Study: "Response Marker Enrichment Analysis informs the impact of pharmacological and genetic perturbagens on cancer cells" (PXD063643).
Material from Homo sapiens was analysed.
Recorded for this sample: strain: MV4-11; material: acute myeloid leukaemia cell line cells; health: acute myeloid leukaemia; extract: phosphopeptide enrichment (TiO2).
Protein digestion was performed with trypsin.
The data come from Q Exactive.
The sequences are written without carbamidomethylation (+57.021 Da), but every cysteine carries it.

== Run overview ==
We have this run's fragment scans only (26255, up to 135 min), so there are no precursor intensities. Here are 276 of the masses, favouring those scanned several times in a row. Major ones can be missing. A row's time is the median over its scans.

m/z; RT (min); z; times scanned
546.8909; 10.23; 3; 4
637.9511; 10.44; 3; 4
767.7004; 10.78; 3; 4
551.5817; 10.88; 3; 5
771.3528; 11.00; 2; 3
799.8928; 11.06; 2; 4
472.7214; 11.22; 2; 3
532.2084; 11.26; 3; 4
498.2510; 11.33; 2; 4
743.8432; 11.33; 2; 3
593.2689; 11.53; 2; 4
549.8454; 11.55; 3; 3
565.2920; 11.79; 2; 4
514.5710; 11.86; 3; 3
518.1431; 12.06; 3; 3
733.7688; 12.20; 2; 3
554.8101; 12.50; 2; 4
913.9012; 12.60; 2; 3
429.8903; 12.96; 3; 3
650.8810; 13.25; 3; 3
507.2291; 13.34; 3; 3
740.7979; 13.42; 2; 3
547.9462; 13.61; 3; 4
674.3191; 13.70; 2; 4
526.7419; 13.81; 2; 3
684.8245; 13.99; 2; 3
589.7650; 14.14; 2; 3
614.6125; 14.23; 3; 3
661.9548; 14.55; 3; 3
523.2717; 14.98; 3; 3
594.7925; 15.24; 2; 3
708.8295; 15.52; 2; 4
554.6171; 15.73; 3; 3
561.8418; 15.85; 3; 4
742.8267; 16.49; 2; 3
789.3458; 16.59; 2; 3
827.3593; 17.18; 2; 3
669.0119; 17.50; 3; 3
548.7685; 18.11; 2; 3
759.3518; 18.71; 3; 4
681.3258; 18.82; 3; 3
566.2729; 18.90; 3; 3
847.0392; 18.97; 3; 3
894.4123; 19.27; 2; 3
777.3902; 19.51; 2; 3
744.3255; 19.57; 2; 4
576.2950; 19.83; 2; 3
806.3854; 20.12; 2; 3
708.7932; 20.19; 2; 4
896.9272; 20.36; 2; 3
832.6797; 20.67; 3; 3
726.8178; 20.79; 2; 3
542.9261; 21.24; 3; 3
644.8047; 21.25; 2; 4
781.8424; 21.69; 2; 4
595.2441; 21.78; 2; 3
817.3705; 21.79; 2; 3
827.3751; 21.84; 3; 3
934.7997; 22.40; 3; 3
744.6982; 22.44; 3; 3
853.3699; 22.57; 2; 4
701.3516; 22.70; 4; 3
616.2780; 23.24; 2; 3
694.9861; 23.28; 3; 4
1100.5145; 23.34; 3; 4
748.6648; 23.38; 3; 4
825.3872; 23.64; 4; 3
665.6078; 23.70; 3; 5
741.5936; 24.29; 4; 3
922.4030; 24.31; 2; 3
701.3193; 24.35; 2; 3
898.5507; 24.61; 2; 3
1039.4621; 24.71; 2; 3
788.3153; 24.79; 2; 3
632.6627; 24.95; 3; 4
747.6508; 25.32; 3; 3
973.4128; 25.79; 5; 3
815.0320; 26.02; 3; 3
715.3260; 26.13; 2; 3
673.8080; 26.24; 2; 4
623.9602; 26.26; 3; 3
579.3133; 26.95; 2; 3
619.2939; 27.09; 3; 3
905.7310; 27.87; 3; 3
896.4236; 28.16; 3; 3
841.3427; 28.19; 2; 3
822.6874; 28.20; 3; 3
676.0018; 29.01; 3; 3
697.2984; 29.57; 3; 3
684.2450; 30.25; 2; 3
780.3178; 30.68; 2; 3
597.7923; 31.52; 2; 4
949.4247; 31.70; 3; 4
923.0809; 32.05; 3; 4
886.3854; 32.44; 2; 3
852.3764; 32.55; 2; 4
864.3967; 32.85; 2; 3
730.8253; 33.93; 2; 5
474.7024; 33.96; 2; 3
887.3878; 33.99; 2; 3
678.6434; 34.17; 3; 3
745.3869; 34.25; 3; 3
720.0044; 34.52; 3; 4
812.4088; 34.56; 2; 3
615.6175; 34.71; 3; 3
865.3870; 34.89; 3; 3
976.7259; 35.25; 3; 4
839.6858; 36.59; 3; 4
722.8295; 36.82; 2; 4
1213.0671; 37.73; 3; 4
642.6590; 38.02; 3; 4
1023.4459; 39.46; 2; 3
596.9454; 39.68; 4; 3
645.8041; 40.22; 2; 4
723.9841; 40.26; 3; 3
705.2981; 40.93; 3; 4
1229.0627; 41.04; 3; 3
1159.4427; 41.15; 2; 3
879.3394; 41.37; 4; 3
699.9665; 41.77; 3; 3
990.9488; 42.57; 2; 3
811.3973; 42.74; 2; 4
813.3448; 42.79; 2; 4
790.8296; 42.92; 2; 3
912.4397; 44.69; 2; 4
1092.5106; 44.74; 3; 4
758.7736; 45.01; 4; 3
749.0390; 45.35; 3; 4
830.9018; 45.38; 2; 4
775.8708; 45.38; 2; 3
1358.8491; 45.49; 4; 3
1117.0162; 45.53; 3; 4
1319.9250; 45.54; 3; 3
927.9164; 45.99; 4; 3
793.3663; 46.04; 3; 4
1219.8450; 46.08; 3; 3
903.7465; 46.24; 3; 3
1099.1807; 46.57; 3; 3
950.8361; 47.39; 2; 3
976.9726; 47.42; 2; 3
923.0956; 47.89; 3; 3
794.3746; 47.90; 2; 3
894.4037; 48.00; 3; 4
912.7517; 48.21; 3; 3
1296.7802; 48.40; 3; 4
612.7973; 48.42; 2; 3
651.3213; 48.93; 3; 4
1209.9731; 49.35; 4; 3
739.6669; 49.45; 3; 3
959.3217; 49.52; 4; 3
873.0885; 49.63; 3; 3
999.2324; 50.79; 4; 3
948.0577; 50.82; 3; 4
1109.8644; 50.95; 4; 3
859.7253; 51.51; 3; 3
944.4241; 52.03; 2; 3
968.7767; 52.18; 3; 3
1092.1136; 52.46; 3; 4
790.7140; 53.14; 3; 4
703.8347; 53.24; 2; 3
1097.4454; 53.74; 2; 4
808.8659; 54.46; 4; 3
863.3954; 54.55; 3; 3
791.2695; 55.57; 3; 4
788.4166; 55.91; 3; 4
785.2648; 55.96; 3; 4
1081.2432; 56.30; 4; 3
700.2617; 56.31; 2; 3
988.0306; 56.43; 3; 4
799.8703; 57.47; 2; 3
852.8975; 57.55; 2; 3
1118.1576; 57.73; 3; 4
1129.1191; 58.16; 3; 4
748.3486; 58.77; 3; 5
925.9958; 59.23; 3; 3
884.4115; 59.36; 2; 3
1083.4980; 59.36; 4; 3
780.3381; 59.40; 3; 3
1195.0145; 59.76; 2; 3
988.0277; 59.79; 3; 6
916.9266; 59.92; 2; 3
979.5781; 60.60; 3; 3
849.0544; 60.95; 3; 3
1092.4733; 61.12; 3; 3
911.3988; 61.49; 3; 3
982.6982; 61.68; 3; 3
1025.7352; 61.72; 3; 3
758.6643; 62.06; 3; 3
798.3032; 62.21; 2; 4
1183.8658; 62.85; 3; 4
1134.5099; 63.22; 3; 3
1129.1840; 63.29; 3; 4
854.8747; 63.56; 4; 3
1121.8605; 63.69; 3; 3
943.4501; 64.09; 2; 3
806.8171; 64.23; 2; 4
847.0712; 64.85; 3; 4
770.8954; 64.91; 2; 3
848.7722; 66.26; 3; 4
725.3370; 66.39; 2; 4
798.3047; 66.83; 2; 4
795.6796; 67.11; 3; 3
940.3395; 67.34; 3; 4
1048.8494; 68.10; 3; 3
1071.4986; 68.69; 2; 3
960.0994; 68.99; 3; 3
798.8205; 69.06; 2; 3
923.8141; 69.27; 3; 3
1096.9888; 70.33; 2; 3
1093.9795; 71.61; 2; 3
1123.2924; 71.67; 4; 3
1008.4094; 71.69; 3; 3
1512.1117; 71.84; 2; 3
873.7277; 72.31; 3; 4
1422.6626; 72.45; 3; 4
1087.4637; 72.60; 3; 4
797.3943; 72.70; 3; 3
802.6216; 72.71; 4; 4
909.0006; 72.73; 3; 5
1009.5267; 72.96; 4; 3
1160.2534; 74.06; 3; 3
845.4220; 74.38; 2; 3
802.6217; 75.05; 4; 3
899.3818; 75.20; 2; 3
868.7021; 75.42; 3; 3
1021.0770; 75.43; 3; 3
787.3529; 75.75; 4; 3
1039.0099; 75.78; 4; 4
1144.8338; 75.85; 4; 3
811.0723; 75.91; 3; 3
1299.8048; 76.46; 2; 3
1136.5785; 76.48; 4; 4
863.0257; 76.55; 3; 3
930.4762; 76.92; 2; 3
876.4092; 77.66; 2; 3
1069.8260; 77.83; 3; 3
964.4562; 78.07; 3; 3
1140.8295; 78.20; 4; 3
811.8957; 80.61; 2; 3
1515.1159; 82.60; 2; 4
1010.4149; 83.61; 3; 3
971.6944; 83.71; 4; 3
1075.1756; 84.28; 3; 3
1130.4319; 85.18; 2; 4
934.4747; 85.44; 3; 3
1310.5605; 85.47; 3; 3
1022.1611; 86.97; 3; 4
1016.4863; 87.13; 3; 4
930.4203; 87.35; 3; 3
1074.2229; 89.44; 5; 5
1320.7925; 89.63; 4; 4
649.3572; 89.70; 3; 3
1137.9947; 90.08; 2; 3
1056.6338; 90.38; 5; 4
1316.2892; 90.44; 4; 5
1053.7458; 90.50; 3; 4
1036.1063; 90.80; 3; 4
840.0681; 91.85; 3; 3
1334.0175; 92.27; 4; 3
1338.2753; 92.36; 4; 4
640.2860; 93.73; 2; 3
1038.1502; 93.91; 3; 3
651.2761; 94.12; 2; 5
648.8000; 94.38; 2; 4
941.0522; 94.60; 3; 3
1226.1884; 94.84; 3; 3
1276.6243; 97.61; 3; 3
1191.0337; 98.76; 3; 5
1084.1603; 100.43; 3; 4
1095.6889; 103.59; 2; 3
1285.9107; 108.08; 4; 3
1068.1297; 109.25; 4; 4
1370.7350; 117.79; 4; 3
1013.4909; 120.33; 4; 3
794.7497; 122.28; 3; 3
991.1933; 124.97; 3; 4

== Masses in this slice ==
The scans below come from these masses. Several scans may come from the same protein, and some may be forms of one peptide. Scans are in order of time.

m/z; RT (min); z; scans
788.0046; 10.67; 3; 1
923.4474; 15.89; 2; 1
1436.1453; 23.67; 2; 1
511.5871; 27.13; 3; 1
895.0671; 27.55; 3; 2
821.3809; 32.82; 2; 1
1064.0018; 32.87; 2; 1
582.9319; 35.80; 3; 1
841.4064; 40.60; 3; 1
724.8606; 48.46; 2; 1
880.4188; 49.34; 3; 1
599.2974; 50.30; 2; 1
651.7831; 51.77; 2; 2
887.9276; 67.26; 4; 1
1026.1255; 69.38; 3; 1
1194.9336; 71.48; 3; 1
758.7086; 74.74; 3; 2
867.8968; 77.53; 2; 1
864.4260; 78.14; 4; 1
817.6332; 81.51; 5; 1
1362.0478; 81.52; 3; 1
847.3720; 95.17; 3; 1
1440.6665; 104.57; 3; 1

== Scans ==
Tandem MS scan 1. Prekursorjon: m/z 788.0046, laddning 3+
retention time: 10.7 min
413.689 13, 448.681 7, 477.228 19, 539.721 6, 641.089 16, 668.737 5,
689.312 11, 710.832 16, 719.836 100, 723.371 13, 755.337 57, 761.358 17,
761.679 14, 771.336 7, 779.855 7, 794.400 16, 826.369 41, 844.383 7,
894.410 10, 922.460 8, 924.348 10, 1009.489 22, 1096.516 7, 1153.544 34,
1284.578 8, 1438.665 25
ID: NRHS[Phospho]PDHPGMGSSQASSSSSLR (probable)
Source protein: Mediator of RNA polymerase II transcription subunit 19 (MED19, A0JLT2)
Explained peaks:
- b7-H3PO4^2+, 413.689
- b4-H3PO4, 477.228
- b9^2+, 539.721
- b12-NH3^2+, 668.737
- b6-H3PO4, 689.312
- y15-H2O^2+, 710.832
- y15^2+, 719.836
- y7, 723.371
- precursor-H3PO4^3+, 755.337
- b15-H3PO4^2+, 771.336
- y16-NH3^2+, 779.855
- y8, 794.400
- b7-H3PO4, 826.369
- y18^2+, 894.410
- y9, 922.460
- b7, 924.348
- y10, 1009.489
- y11, 1096.516
- y12, 1153.544
- y13, 1284.578
- y15, 1438.665

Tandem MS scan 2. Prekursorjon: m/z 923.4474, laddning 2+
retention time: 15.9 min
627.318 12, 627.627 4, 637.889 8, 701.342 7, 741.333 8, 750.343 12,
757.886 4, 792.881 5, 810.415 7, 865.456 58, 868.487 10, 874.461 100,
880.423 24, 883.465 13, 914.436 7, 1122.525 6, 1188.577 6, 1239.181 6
ID: SANPTRPSS[Phospho]PVTSHISK (likely); else SANPTRPS[Phospho]SPVTSHISK (unlikely)
The fragments leave the site open.
Source protein: Ubiquitin carboxyl-terminal hydrolase BAP1 (BAP1, Q92560)
Explained peaks for the leading candidate:
- b6, 627.318
- b14-H3PO4^2+, 701.342
- b14-H2O^2+, 741.333
- b14^2+, 750.343
- b15-H3PO4^2+, 757.886
- y8, 868.487
- precursor-H3PO4^2+, 874.461
- b9-H3PO4, 880.423
- precursor-H2O^2+, 914.436
- y10, 1122.525

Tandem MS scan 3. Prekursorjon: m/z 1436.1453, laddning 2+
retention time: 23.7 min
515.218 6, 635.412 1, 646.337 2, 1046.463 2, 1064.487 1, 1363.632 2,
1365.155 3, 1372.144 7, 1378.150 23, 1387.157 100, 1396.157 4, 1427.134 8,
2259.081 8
ID: RGEGDAPFSEPGTTSTQRPSS[Phospho]PETATK (unlikely); else RGEGDAPFSEPGTTS[Phospho]TQRPSSPETATK (unlikely); else RGEGDAPFSEPGTTSTQRPS[Phospho]SPETATK (unlikely)
The fragments leave the site open.
Source protein: Serine/arginine repetitive matrix protein 2 (SRRM2, Q9UQ35), if the peptide is right
Explained peaks for the leading candidate:
- b5, 515.218
- y6, 646.337
- b10, 1046.463
- b21-H3PO4^2+, 1064.487
- precursor-H3PO4^2+, 1387.157
- precursor-H2O^2+, 1427.134
- y22-H3PO4, 2259.081

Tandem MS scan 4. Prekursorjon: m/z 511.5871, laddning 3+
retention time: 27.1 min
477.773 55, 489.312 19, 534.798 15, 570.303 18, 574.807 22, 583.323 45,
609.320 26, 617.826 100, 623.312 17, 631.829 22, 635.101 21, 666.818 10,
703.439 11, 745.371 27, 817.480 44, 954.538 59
ID: SLS[Phospho]PNHNTLQTLK (confident)
Source protein: E3 ubiquitin-protein ligase MYCBP2 (MYCBP2, O75592)
Explained peaks:
- y8^2+, 477.773
- y4, 489.312
- y9^2+, 534.798
- y10-NH3^2+, 574.807
- y10^2+, 583.323
- y11-H3PO4^2+, 617.826
- y11^2+, 666.818
- y6, 703.439
- y7, 817.480
- y8, 954.538

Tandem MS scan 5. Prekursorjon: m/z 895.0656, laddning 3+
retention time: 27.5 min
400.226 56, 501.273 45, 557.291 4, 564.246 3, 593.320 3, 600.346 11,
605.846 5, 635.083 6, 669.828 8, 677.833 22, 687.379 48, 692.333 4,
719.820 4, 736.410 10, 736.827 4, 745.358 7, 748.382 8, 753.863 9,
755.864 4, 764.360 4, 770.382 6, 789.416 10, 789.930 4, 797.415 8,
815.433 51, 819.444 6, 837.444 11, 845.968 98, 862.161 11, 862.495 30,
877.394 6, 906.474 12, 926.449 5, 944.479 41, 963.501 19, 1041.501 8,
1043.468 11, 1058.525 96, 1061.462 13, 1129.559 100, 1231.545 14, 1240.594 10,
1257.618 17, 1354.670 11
ID: SGT[Phospho]PPRQGSITS[Phospho]PQANEQSVTPQR (likely); else S[Phospho]GTPPRQGSITS[Phospho]PQANEQSVTPQR (unlikely); else SGT[Phospho]PPRQGSIT[Phospho]SPQANEQSVTPQR (unlikely)
The fragments leave the site open.
Source protein: Serine/arginine repetitive matrix protein 2 (SRRM2, Q9UQ35)
Explained peaks for the leading candidate:
- y3, 400.226
- y4, 501.273
- y5, 600.346
- y12^2+, 677.833
- y6, 687.379
- b15-H3PO4^2+, 764.360
- y7-H2O, 797.415
- y7, 815.433
- y8, 944.479
- b10-H3PO4, 963.501
- y9-NH3, 1041.501
- b10-H2O, 1043.468
- y9, 1058.525
- y10, 1129.559
- b12-H3PO4, 1231.545
- y11-NH3, 1240.594
- y11, 1257.618
- y12, 1354.670

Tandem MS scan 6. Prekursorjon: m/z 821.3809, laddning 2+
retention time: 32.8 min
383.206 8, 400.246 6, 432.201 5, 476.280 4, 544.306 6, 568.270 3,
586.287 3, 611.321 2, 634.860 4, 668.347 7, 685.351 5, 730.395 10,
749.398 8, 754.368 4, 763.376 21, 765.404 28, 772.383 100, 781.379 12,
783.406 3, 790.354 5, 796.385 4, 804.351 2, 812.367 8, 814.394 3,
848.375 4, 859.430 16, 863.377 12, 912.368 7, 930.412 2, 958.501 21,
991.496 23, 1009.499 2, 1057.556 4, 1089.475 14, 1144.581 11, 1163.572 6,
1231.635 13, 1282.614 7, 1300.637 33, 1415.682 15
ID: KDS[Phospho]SSVVEWTQAPK (likely); else KDSS[Phospho]SVVEWTQAPK (unlikely); else KDSSS[Phospho]VVEWTQAPK (unlikely)
The fragments leave the site open.
Source protein: Isoform 2 of TBC1 domain family member 15 (TBC1D15, Q8TC07-2) (or a close relative)
Explained peaks for the leading candidate:
- y5, 544.306
- b6-H3PO4, 586.287
- b7-H3PO4, 685.351
- y6, 730.395
- precursor-H3PO4^2+, 772.383
- precursor-H2O^2+, 812.367
- b8-H3PO4, 814.394
- y7, 859.430
- b8, 912.368
- y8, 958.501
- y9, 1057.556
- y10, 1144.581
- y11, 1231.635
- b12-H3PO4, 1300.637
- y13-H3PO4, 1415.682

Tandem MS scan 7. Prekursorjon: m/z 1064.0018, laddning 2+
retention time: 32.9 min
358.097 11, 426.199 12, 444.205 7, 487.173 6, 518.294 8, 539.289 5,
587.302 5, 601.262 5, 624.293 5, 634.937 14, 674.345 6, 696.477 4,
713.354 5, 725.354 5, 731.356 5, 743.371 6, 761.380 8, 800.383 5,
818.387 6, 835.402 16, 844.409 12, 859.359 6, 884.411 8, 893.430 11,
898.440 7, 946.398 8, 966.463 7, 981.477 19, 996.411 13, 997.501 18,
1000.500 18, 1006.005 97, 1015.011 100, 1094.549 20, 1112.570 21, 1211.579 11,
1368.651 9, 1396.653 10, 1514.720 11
ID: LIDSSGSASVLTHSSS[Phospho]GNSLK (possible); else LIDSSGSASVLTHSS[Phospho]SGNSLK (unlikely); else LIDSSGSASVLTHS[Phospho]SSGNSLK (unlikely); else LIDSSGSASVLTHSSSGNS[Phospho]LK (unlikely)
The fragments leave the site open.
Source protein: Oxysterol-binding protein-related protein 9 (OSBPL9, Q96SU4)
Explained peaks for the leading candidate:
- y5, 518.294
- y7-H3PO4, 674.345
- b8-H2O, 713.354
- y14-H2O^2+, 725.354
- b8, 731.356
- y8-H3PO4, 761.380
- b9-H2O, 800.383
- b9, 818.387
- y18-H3PO4^2+, 844.409
- y8, 859.359
- y18-H2O^2+, 884.411
- y9-H3PO4, 898.440
- y9, 996.411
- precursor-H3PO4^2+, 1015.011
- y11-H3PO4, 1112.570
- y13, 1396.653

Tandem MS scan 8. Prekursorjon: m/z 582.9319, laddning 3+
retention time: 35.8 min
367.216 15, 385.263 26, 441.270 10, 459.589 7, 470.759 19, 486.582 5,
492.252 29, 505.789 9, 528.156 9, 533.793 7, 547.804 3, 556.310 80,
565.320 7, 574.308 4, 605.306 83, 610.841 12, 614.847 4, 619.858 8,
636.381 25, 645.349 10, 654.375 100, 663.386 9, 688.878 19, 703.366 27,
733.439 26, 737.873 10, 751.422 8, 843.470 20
ID: SSS[Phospho]PVTELASRS[Phospho]PIR (likely); else SSS[Phospho]PVTELAS[Phospho]RSPIR (unlikely)
The fragments leave the site open.
Source protein: Serine/arginine repetitive matrix protein 2 (SRRM2, Q9UQ35)
Explained peaks for the leading candidate:
- y3, 385.263
- y8-H3PO4^2+, 441.270
- y9-H3PO4^2+, 505.789
- y10-H3PO4^2+, 556.310
- y10^2+, 605.306
- y12-H3PO4^2+, 654.375
- y12^2+, 703.366
- y13-H3PO4^2+, 737.873

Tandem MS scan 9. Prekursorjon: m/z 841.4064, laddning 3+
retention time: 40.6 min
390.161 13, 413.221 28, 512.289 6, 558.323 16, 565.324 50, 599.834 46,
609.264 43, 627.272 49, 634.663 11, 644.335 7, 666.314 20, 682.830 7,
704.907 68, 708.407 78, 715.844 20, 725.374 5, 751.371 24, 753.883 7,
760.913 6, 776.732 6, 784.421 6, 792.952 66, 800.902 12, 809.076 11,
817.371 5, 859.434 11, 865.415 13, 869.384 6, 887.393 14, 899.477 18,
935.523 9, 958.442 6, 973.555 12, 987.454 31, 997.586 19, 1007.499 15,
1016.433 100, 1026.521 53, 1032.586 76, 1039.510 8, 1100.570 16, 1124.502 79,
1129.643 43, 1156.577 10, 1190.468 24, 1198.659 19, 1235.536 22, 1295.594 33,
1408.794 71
ID: SHVSSEPYEPIS[Phospho]PPQVPVVHEK (confident)
Source protein: Nuclear receptor corepressor 1 (NCOR1, O75376)
Explained peaks:
- y3, 413.221
- y4, 512.289
- y10^2+, 565.324
- y11-H3PO4^2+, 599.834
- b6-H2O, 609.264
- b6, 627.272
- y13-H3PO4^2+, 704.907
- y6, 708.407
- y13^2+, 753.883
- b8-H2O, 869.384
- b8, 887.393
- y16-H3PO4^2+, 899.477
- y8, 935.523
- b9, 1016.433
- y9, 1032.586
- y20-H3PO4^2+, 1100.570
- y10, 1129.643
- y11-H3PO4, 1198.659
- b12-H3PO4, 1295.594
- y13-H3PO4, 1408.794

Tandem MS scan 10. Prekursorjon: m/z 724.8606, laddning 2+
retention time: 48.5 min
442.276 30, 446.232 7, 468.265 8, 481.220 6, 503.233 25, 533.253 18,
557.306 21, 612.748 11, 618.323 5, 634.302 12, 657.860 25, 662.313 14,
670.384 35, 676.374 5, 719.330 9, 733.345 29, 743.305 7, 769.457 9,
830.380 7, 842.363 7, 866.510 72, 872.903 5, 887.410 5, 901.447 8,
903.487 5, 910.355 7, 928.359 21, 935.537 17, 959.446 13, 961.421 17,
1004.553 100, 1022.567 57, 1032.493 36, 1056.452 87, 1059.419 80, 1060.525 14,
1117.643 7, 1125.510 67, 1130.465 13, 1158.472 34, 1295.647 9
ID: QSISS[Phospho]PVLDAVPR (probable)
Source protein: Serine/arginine repetitive matrix protein 2 (SRRM2, Q9UQ35)
Explained peaks:
- y4, 442.276
- y9-H3PO4^2+, 468.265
- y5, 557.306
- y6, 670.384
- y7, 769.457
- y8, 866.510
- y9-H3PO4, 935.537
- y10-H3PO4, 1022.567

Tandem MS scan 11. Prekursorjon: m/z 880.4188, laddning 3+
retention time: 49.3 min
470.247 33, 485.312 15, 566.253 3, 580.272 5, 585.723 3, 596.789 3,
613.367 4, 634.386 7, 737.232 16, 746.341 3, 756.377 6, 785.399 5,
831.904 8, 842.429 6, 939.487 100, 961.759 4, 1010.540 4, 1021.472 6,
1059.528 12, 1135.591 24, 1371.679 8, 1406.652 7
ID: GDLGPAS[Phospho]PSQELGSQPVPGGDGAPALGK (likely); else GDLGPASPSQELGS[Phospho]QPVPGGDGAPALGK (unlikely); else GDLGPASPS[Phospho]QELGSQPVPGGDGAPALGK (unlikely)
The fragments leave the site open.
Source protein: Taperin (TPRN, Q4KMQ1)
Explained peaks for the leading candidate:
- y11^2+, 470.247
- y5, 485.312
- b7-H3PO4, 580.272
- y7, 613.367
- y10, 842.429
- y11, 939.487
- b11-H3PO4, 1021.472
- y13, 1135.591
- b15-H3PO4, 1406.652

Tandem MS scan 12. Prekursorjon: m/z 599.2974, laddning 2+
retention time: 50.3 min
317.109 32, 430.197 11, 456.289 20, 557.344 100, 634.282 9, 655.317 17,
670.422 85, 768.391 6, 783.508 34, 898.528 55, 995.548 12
ID: NSDLLTVLS[Phospho]R (probable); else NSDLLT[Phospho]VLSR (unlikely)
The fragments leave the site open.
Source protein: Protein furry homolog (FRY, Q5TBA9)
Explained peaks for the leading candidate:
- b3, 317.109
- b4, 430.197
- y4-H3PO4, 456.289
- y5-H3PO4, 557.344
- y5, 655.317
- y6-H3PO4, 670.422
- y6, 768.391
- y7-H3PO4, 783.508
- y8-H3PO4, 898.528

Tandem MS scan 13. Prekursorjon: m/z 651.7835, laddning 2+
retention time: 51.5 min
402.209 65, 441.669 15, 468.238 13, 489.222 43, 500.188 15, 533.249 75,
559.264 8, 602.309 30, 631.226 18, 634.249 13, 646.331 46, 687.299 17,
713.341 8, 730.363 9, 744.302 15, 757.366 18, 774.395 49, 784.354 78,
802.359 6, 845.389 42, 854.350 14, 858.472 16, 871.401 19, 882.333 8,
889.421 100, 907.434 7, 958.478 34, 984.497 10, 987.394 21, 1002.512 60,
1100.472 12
ID: AMLDQLMGTS[Phospho]R (likely); else AMLDQLMGT[Phospho]SR (unlikely)
The fragments leave the site open.
Source protein: Putative RNA-binding protein Luc7-like 2 (LUC7L2, Q9Y383)
Explained peaks for the leading candidate:
- y4-H3PO4, 402.209
- y4, 500.188
- y5-H3PO4, 533.249
- b5, 559.264
- y5, 631.226
- y6-H3PO4, 646.331
- y6, 744.302
- y7-H3PO4, 774.395
- y7-H2O, 854.350
- y8-H3PO4, 889.421
- y8, 987.394
- y9-H3PO4, 1002.512
- y9, 1100.472

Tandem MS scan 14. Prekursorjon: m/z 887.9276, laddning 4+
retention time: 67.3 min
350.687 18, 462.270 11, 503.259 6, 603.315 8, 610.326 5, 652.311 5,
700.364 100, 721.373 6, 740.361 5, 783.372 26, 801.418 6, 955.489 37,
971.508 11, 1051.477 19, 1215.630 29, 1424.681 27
ID: GAMPPAPVPAGTPAPPGPATM[Oxidation]MPDGT[Phospho]LGLTPPTTER isolated at M+1 (unlikely); else GAMPPAPVPAGTPAPPGPATM[Oxidation]MPDGTLGLT[Phospho]PPTTER isolated at M+1 (unlikely)
The fragments leave the site open.
Source protein: Non-POU domain-containing octamer-binding protein (NONO, Q15233), if the peptide is right
Explained peaks for the leading candidate:
- y6^2+, 350.687
- y5, 603.315
- y6, 700.364
- b8, 721.373
- y7, 801.418
- y9, 971.508
- b14, 1215.630

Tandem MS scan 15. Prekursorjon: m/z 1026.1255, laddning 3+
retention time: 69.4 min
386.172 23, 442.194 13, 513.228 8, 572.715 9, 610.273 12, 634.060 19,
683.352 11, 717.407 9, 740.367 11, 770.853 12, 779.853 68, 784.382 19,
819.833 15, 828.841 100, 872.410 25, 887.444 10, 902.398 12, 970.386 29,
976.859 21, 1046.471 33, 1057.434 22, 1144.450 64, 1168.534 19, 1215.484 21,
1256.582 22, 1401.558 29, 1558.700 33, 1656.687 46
ID: QAWM[Oxidation]GPICQLAFPGTGEASSGSTDAQS[Phospho]PK isolated at M+1 (possible); else QAWM[Oxidation]GPICQLAFPGTGEASSGS[Phospho]TDAQSPK isolated at M+1 (unlikely)
The fragments leave the site open.
Source protein: Docking protein 3 (DOK3, Q7L591), if the peptide is right
Explained peaks for the leading candidate:
- int PGTGE, 442.194
- int PGTGEA, 513.228
- int PICQLA, 683.352
- y17-H3PO4^2+, 779.853
- y17-H2O^2+, 819.833
- y17^2+, 828.841
- y9-H3PO4, 872.410
- y9, 970.386
- y11-H3PO4, 1046.471
- y10, 1057.434
- y11, 1144.450
- y12, 1215.484
- y14, 1401.558
- y17-H3PO4, 1558.700
- y17, 1656.687

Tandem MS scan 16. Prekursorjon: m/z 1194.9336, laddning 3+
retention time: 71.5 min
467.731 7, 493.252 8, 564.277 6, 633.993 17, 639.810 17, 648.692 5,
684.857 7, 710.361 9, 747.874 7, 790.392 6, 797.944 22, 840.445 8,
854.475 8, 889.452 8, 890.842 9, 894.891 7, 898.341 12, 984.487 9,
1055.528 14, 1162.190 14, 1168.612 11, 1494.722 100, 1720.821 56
ID: KMHLAEPGPQS[Phospho]LPLLLGPEPNDLASGLYASVCK (probable)
Source protein: Docking protein 3 (DOK3, Q7L591)
Explained peaks:
- y4, 493.252
- y5, 564.277
- b13-H3PO4^2+, 684.857
- b6, 710.361
- y14^2+, 747.874
- b14^2+, 790.392
- b15-H3PO4^2+, 797.944
- b16-H3PO4^2+, 854.475
- y9, 984.487
- y10, 1055.528
- y11, 1168.612
- y14, 1494.722
- y16, 1720.821

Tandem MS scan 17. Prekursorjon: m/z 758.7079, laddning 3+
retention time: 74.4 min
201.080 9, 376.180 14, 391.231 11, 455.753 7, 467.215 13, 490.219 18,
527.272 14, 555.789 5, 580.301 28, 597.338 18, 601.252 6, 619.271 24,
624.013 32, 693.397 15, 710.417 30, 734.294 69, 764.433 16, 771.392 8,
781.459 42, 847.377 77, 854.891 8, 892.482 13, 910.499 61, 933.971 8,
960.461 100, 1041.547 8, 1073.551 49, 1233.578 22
ID: QQVQLLAEMCILIDENDNK (confident)
Source protein: Isopentenyl-diphosphate Delta-isomerase 1 (IDI1, Q13907)
Explained peaks:
- y3, 376.180
- y4, 490.219
- b5-NH3, 580.301
- b5, 597.338
- y5-H2O, 601.252
- y5, 619.271
- b6-NH3, 693.397
- b6, 710.417
- y6, 734.294
- b7-NH3, 764.433
- b7, 781.459
- y7, 847.377
- b8-H2O, 892.482
- b8, 910.499
- y8, 960.461
- b9, 1041.547
- y9, 1073.551
- y10, 1233.578

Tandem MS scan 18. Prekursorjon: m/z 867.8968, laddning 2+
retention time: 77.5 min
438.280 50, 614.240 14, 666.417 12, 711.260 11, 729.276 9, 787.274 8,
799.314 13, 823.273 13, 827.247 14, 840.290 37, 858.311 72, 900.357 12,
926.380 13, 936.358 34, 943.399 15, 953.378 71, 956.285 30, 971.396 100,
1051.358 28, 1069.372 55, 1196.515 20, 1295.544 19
ID: FFS[Phospho]RNS[Phospho]GLILHQR (possible)
Source protein: Zinc finger protein 304 (ZNF304, Q9HCX3), if the peptide is right
Explained peaks:
- y5, 666.417
- b8-H3PO4, 971.396
- b8, 1069.372
- b10, 1295.544

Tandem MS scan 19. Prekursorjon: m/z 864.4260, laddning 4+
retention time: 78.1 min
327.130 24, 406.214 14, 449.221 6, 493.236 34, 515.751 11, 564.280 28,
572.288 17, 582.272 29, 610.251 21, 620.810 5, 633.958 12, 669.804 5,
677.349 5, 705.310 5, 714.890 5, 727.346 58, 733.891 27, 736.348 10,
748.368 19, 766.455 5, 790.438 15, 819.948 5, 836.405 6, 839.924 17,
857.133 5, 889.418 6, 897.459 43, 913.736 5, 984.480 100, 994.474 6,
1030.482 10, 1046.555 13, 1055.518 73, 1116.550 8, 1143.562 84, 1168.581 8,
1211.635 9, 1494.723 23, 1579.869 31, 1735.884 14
Compared with scan 16, this peptide measures about 128.10 Da lighter. Recurring here: that scan's y5, y9, y10 and y14. Moved by the same mass: scan 16's b6 to 582.272 (b5 here).
ID: MHLAEPGPQS[Phospho]LPLLLGPEPNDLASGLYASVCK (confident)
Source protein: Docking protein 3 (DOK3, Q7L591)
Explained peaks:
- int PND, 327.130
- y3, 406.214
- y8^2+, 449.221
- y4, 493.236
- b10-H3PO4^2+, 515.751
- y5, 564.280
- b11-H3PO4^2+, 572.288
- b5, 582.272
- b12-H3PO4^2+, 620.810
- b12^2+, 669.804
- b13-H3PO4^2+, 677.349
- y6, 727.346
- b14-H3PO4^2+, 733.891
- b7, 736.348
- b15-H3PO4^2+, 790.438
- precursor-H3PO4^4+, 839.924
- y17^2+, 889.418
- y8, 897.459
- y9, 984.480
- b10-H3PO4, 1030.482
- y10, 1055.518
- b11-H3PO4, 1143.562
- y11, 1168.581
- y14, 1494.723
- b15-H3PO4, 1579.869

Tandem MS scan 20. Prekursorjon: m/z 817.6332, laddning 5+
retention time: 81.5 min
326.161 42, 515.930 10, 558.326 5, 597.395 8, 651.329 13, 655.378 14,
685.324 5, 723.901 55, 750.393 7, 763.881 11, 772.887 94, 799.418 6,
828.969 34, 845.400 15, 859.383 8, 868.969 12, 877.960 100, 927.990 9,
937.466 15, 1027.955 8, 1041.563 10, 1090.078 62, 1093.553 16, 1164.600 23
ID: LASVLLYSDYGIGEVPVEPLDVPLPSTIRPAS[Phospho]PVAGSPK (possible)
Source protein: Bifunctional coenzyme A synthase (COASY, Q13057), if the peptide is right
Explained peaks:
- y6, 558.326
- b6, 597.395
- int PVEPLD, 651.329
- y7, 655.378
- y15-H3PO4^2+, 723.901
- y15-H2O^2+, 763.881
- y15^2+, 772.887
- y17-H3PO4^2+, 828.969
- y17-H2O^2+, 868.969
- y17^2+, 877.960
- y20^2+, 1041.563
- y21^2+, 1090.078
- b11-H2O, 1164.600

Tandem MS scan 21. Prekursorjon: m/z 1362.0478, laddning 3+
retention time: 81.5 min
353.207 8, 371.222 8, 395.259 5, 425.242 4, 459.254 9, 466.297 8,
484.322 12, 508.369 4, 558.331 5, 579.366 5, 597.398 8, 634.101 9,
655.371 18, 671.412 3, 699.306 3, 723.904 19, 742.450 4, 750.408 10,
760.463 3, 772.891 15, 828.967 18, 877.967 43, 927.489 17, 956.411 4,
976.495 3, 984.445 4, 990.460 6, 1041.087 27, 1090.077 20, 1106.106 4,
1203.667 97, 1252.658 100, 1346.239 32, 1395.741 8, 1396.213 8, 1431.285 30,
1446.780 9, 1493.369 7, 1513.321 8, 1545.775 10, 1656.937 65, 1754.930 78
ID: LASVLLYSDYGIGEVPVEPLDVPLPSTIRPAS[Phospho]PVAGSPK (probable)
Source protein: Bifunctional coenzyme A synthase (COASY, Q13057)
Explained peaks:
- b4, 371.222
- int EVPV, 425.242
- y5, 459.254
- b5-H2O, 466.297
- b5, 484.322
- y6, 558.331
- b6, 597.398
- y7, 655.371
- y15-H3PO4^2+, 723.904
- b7-H2O, 742.450
- b7, 760.463
- y15^2+, 772.891
- y17-H3PO4^2+, 828.967
- y17^2+, 877.967
- y18^2+, 927.489
- y19-NH3^2+, 976.495
- y10, 990.460
- y21-H3PO4^2+, 1041.087
- y21^2+, 1090.077
- y24-H3PO4^2+, 1203.667
- y24^2+, 1252.658
- y27-H3PO4^2+, 1346.239
- y29-H3PO4^2+, 1431.285
- y15-H3PO4, 1446.780
- y17-H3PO4, 1656.937
- y17, 1754.930

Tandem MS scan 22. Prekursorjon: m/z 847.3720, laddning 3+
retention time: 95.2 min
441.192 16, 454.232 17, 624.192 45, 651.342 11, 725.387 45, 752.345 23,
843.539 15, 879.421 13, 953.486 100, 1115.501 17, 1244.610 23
ID: [Gln->pyro-Glu]-QTEVET[Phospho]VMSEVSGFPMPQLDPR (unlikely); else [Gln->pyro-Glu]-QTEVETVMS[Phospho]EVSGFPMPQLDPR (unlikely)
The fragments leave the site open.
Source protein: Bystin (BYSL, Q13895), if the peptide is right
Explained peaks for the leading candidate:
- b4, 441.192
- int PQLD, 454.232
- y6, 725.387
- b7-H3PO4, 752.345
- y8, 953.486
- y11, 1244.610

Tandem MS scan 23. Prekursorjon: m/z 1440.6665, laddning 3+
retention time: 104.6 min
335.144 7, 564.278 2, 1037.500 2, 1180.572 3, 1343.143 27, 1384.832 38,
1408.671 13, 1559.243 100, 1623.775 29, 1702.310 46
ID: S[Phospho]PPVGSGPASGVEPTSFPVESEAVMEDVLRPLEQALEDCR isolated at M+1 (possible); else SPPVGS[Phospho]GPASGVEPTSFPVESEAVMEDVLRPLEQALEDCR isolated at M+1 (unlikely); else SPPVGSGPAS[Phospho]GVEPTSFPVESEAVMEDVLRPLEQALEDCR isolated at M+1 (unlikely)
The fragments leave the site open.
Source protein: Steroid receptor RNA activator 1 (SRA1, Q9HD15), if the peptide is right
Explained peaks for the leading candidate:
- y2, 335.144
- b7-H3PO4, 564.278
- y20^2+, 1180.572
- y23^2+, 1343.143
- y27^2+, 1559.243
- y28^2+, 1623.775

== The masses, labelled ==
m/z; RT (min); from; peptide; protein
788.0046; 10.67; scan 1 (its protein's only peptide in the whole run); NRHS[Phospho]PDHPGMGSSQASSSSSLR; MED19 (rests on one peptide)
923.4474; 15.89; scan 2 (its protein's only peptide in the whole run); SANPTRPSS[Phospho]PVTSHISK (site uncertain); BAP1 (rests on one peptide)
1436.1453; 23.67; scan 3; RGEGDAPFSEPGTTSTQRPSS[Phospho]PETATK (only a guess); SRRM2, if the peptide is right
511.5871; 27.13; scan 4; SLS[Phospho]PNHNTLQTLK; MYCBP2
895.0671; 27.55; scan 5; SGT[Phospho]PPRQGSITS[Phospho]PQANEQSVTPQR (site uncertain); SRRM2
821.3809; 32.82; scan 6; KDS[Phospho]SSVVEWTQAPK (site uncertain); TBC1D15 (or a close relative)
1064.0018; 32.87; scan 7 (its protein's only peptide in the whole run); LIDSSGSASVLTHSSS[Phospho]GNSLK (site uncertain); OSBPL9 (rests on one peptide)
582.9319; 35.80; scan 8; SSS[Phospho]PVTELASRS[Phospho]PIR (site uncertain); SRRM2
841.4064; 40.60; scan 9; SHVSSEPYEPIS[Phospho]PPQVPVVHEK; NCOR1
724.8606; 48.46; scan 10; QSISS[Phospho]PVLDAVPR; SRRM2
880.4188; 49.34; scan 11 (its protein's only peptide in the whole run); GDLGPAS[Phospho]PSQELGSQPVPGGDGAPALGK (site uncertain); TPRN (rests on one peptide)
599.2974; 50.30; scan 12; NSDLLTVLS[Phospho]R (site uncertain); FRY
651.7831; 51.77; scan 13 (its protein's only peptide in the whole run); AMLDQLMGTS[Phospho]R (site uncertain); LUC7L2 (rests on one peptide)
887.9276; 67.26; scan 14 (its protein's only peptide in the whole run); GAMPPAPVPAGTPAPPGPATM[Oxidation]MPDGT[Phospho]LGLTPPTTER isolated at M+1 (only a guess); NONO, if the peptide is right (rests on one peptide)
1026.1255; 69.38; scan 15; QAWM[Oxidation]GPICQLAFPGTGEASSGSTDAQS[Phospho]PK isolated at M+1 (only a guess); DOK3, if the peptide is right
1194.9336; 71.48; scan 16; KMHLAEPGPQS[Phospho]LPLLLGPEPNDLASGLYASVCK; DOK3
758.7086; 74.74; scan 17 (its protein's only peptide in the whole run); QQVQLLAEMCILIDENDNK; IDI1 (rests on one peptide)
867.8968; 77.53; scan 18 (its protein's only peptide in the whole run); FFS[Phospho]RNS[Phospho]GLILHQR (uncertain); ZNF304, if the peptide is right (rests on one peptide)
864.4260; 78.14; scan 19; MHLAEPGPQS[Phospho]LPLLLGPEPNDLASGLYASVCK; DOK3
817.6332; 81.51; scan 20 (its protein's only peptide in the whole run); LASVLLYSDYGIGEVPVEPLDVPLPSTIRPAS[Phospho]PVAGSPK (uncertain); COASY, if the peptide is right (rests on one peptide)
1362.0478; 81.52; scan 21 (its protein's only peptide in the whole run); LASVLLYSDYGIGEVPVEPLDVPLPSTIRPAS[Phospho]PVAGSPK; COASY (rests on one peptide)
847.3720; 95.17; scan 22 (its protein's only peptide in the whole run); [Gln->pyro-Glu]-QTEVET[Phospho]VMSEVSGFPMPQLDPR (only a guess); BYSL, if the peptide is right (rests on one peptide)
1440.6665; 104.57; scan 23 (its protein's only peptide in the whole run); S[Phospho]PPVGSGPASGVEPTSFPVESEAVMEDVLRPLEQALEDCR isolated at M+1 (only a guess); SRA1, if the peptide is right (rests on one peptide)

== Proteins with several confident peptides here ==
- Scans 5, 8 and 10: 3 peptides of Serine/arginine repetitive matrix protein 2 (SRRM2, Q9UQ35). These scans cover residues 846-869, 1101-1115 and 1400-1412 of its 2752 residues. Scan 3 may belong here too.
- Scans 16 and 19: 2 peptides of Docking protein 3 (DOK3, Q7L591). These scans cover residues 354-386 of its 496 residues. Scan 15 may belong here too.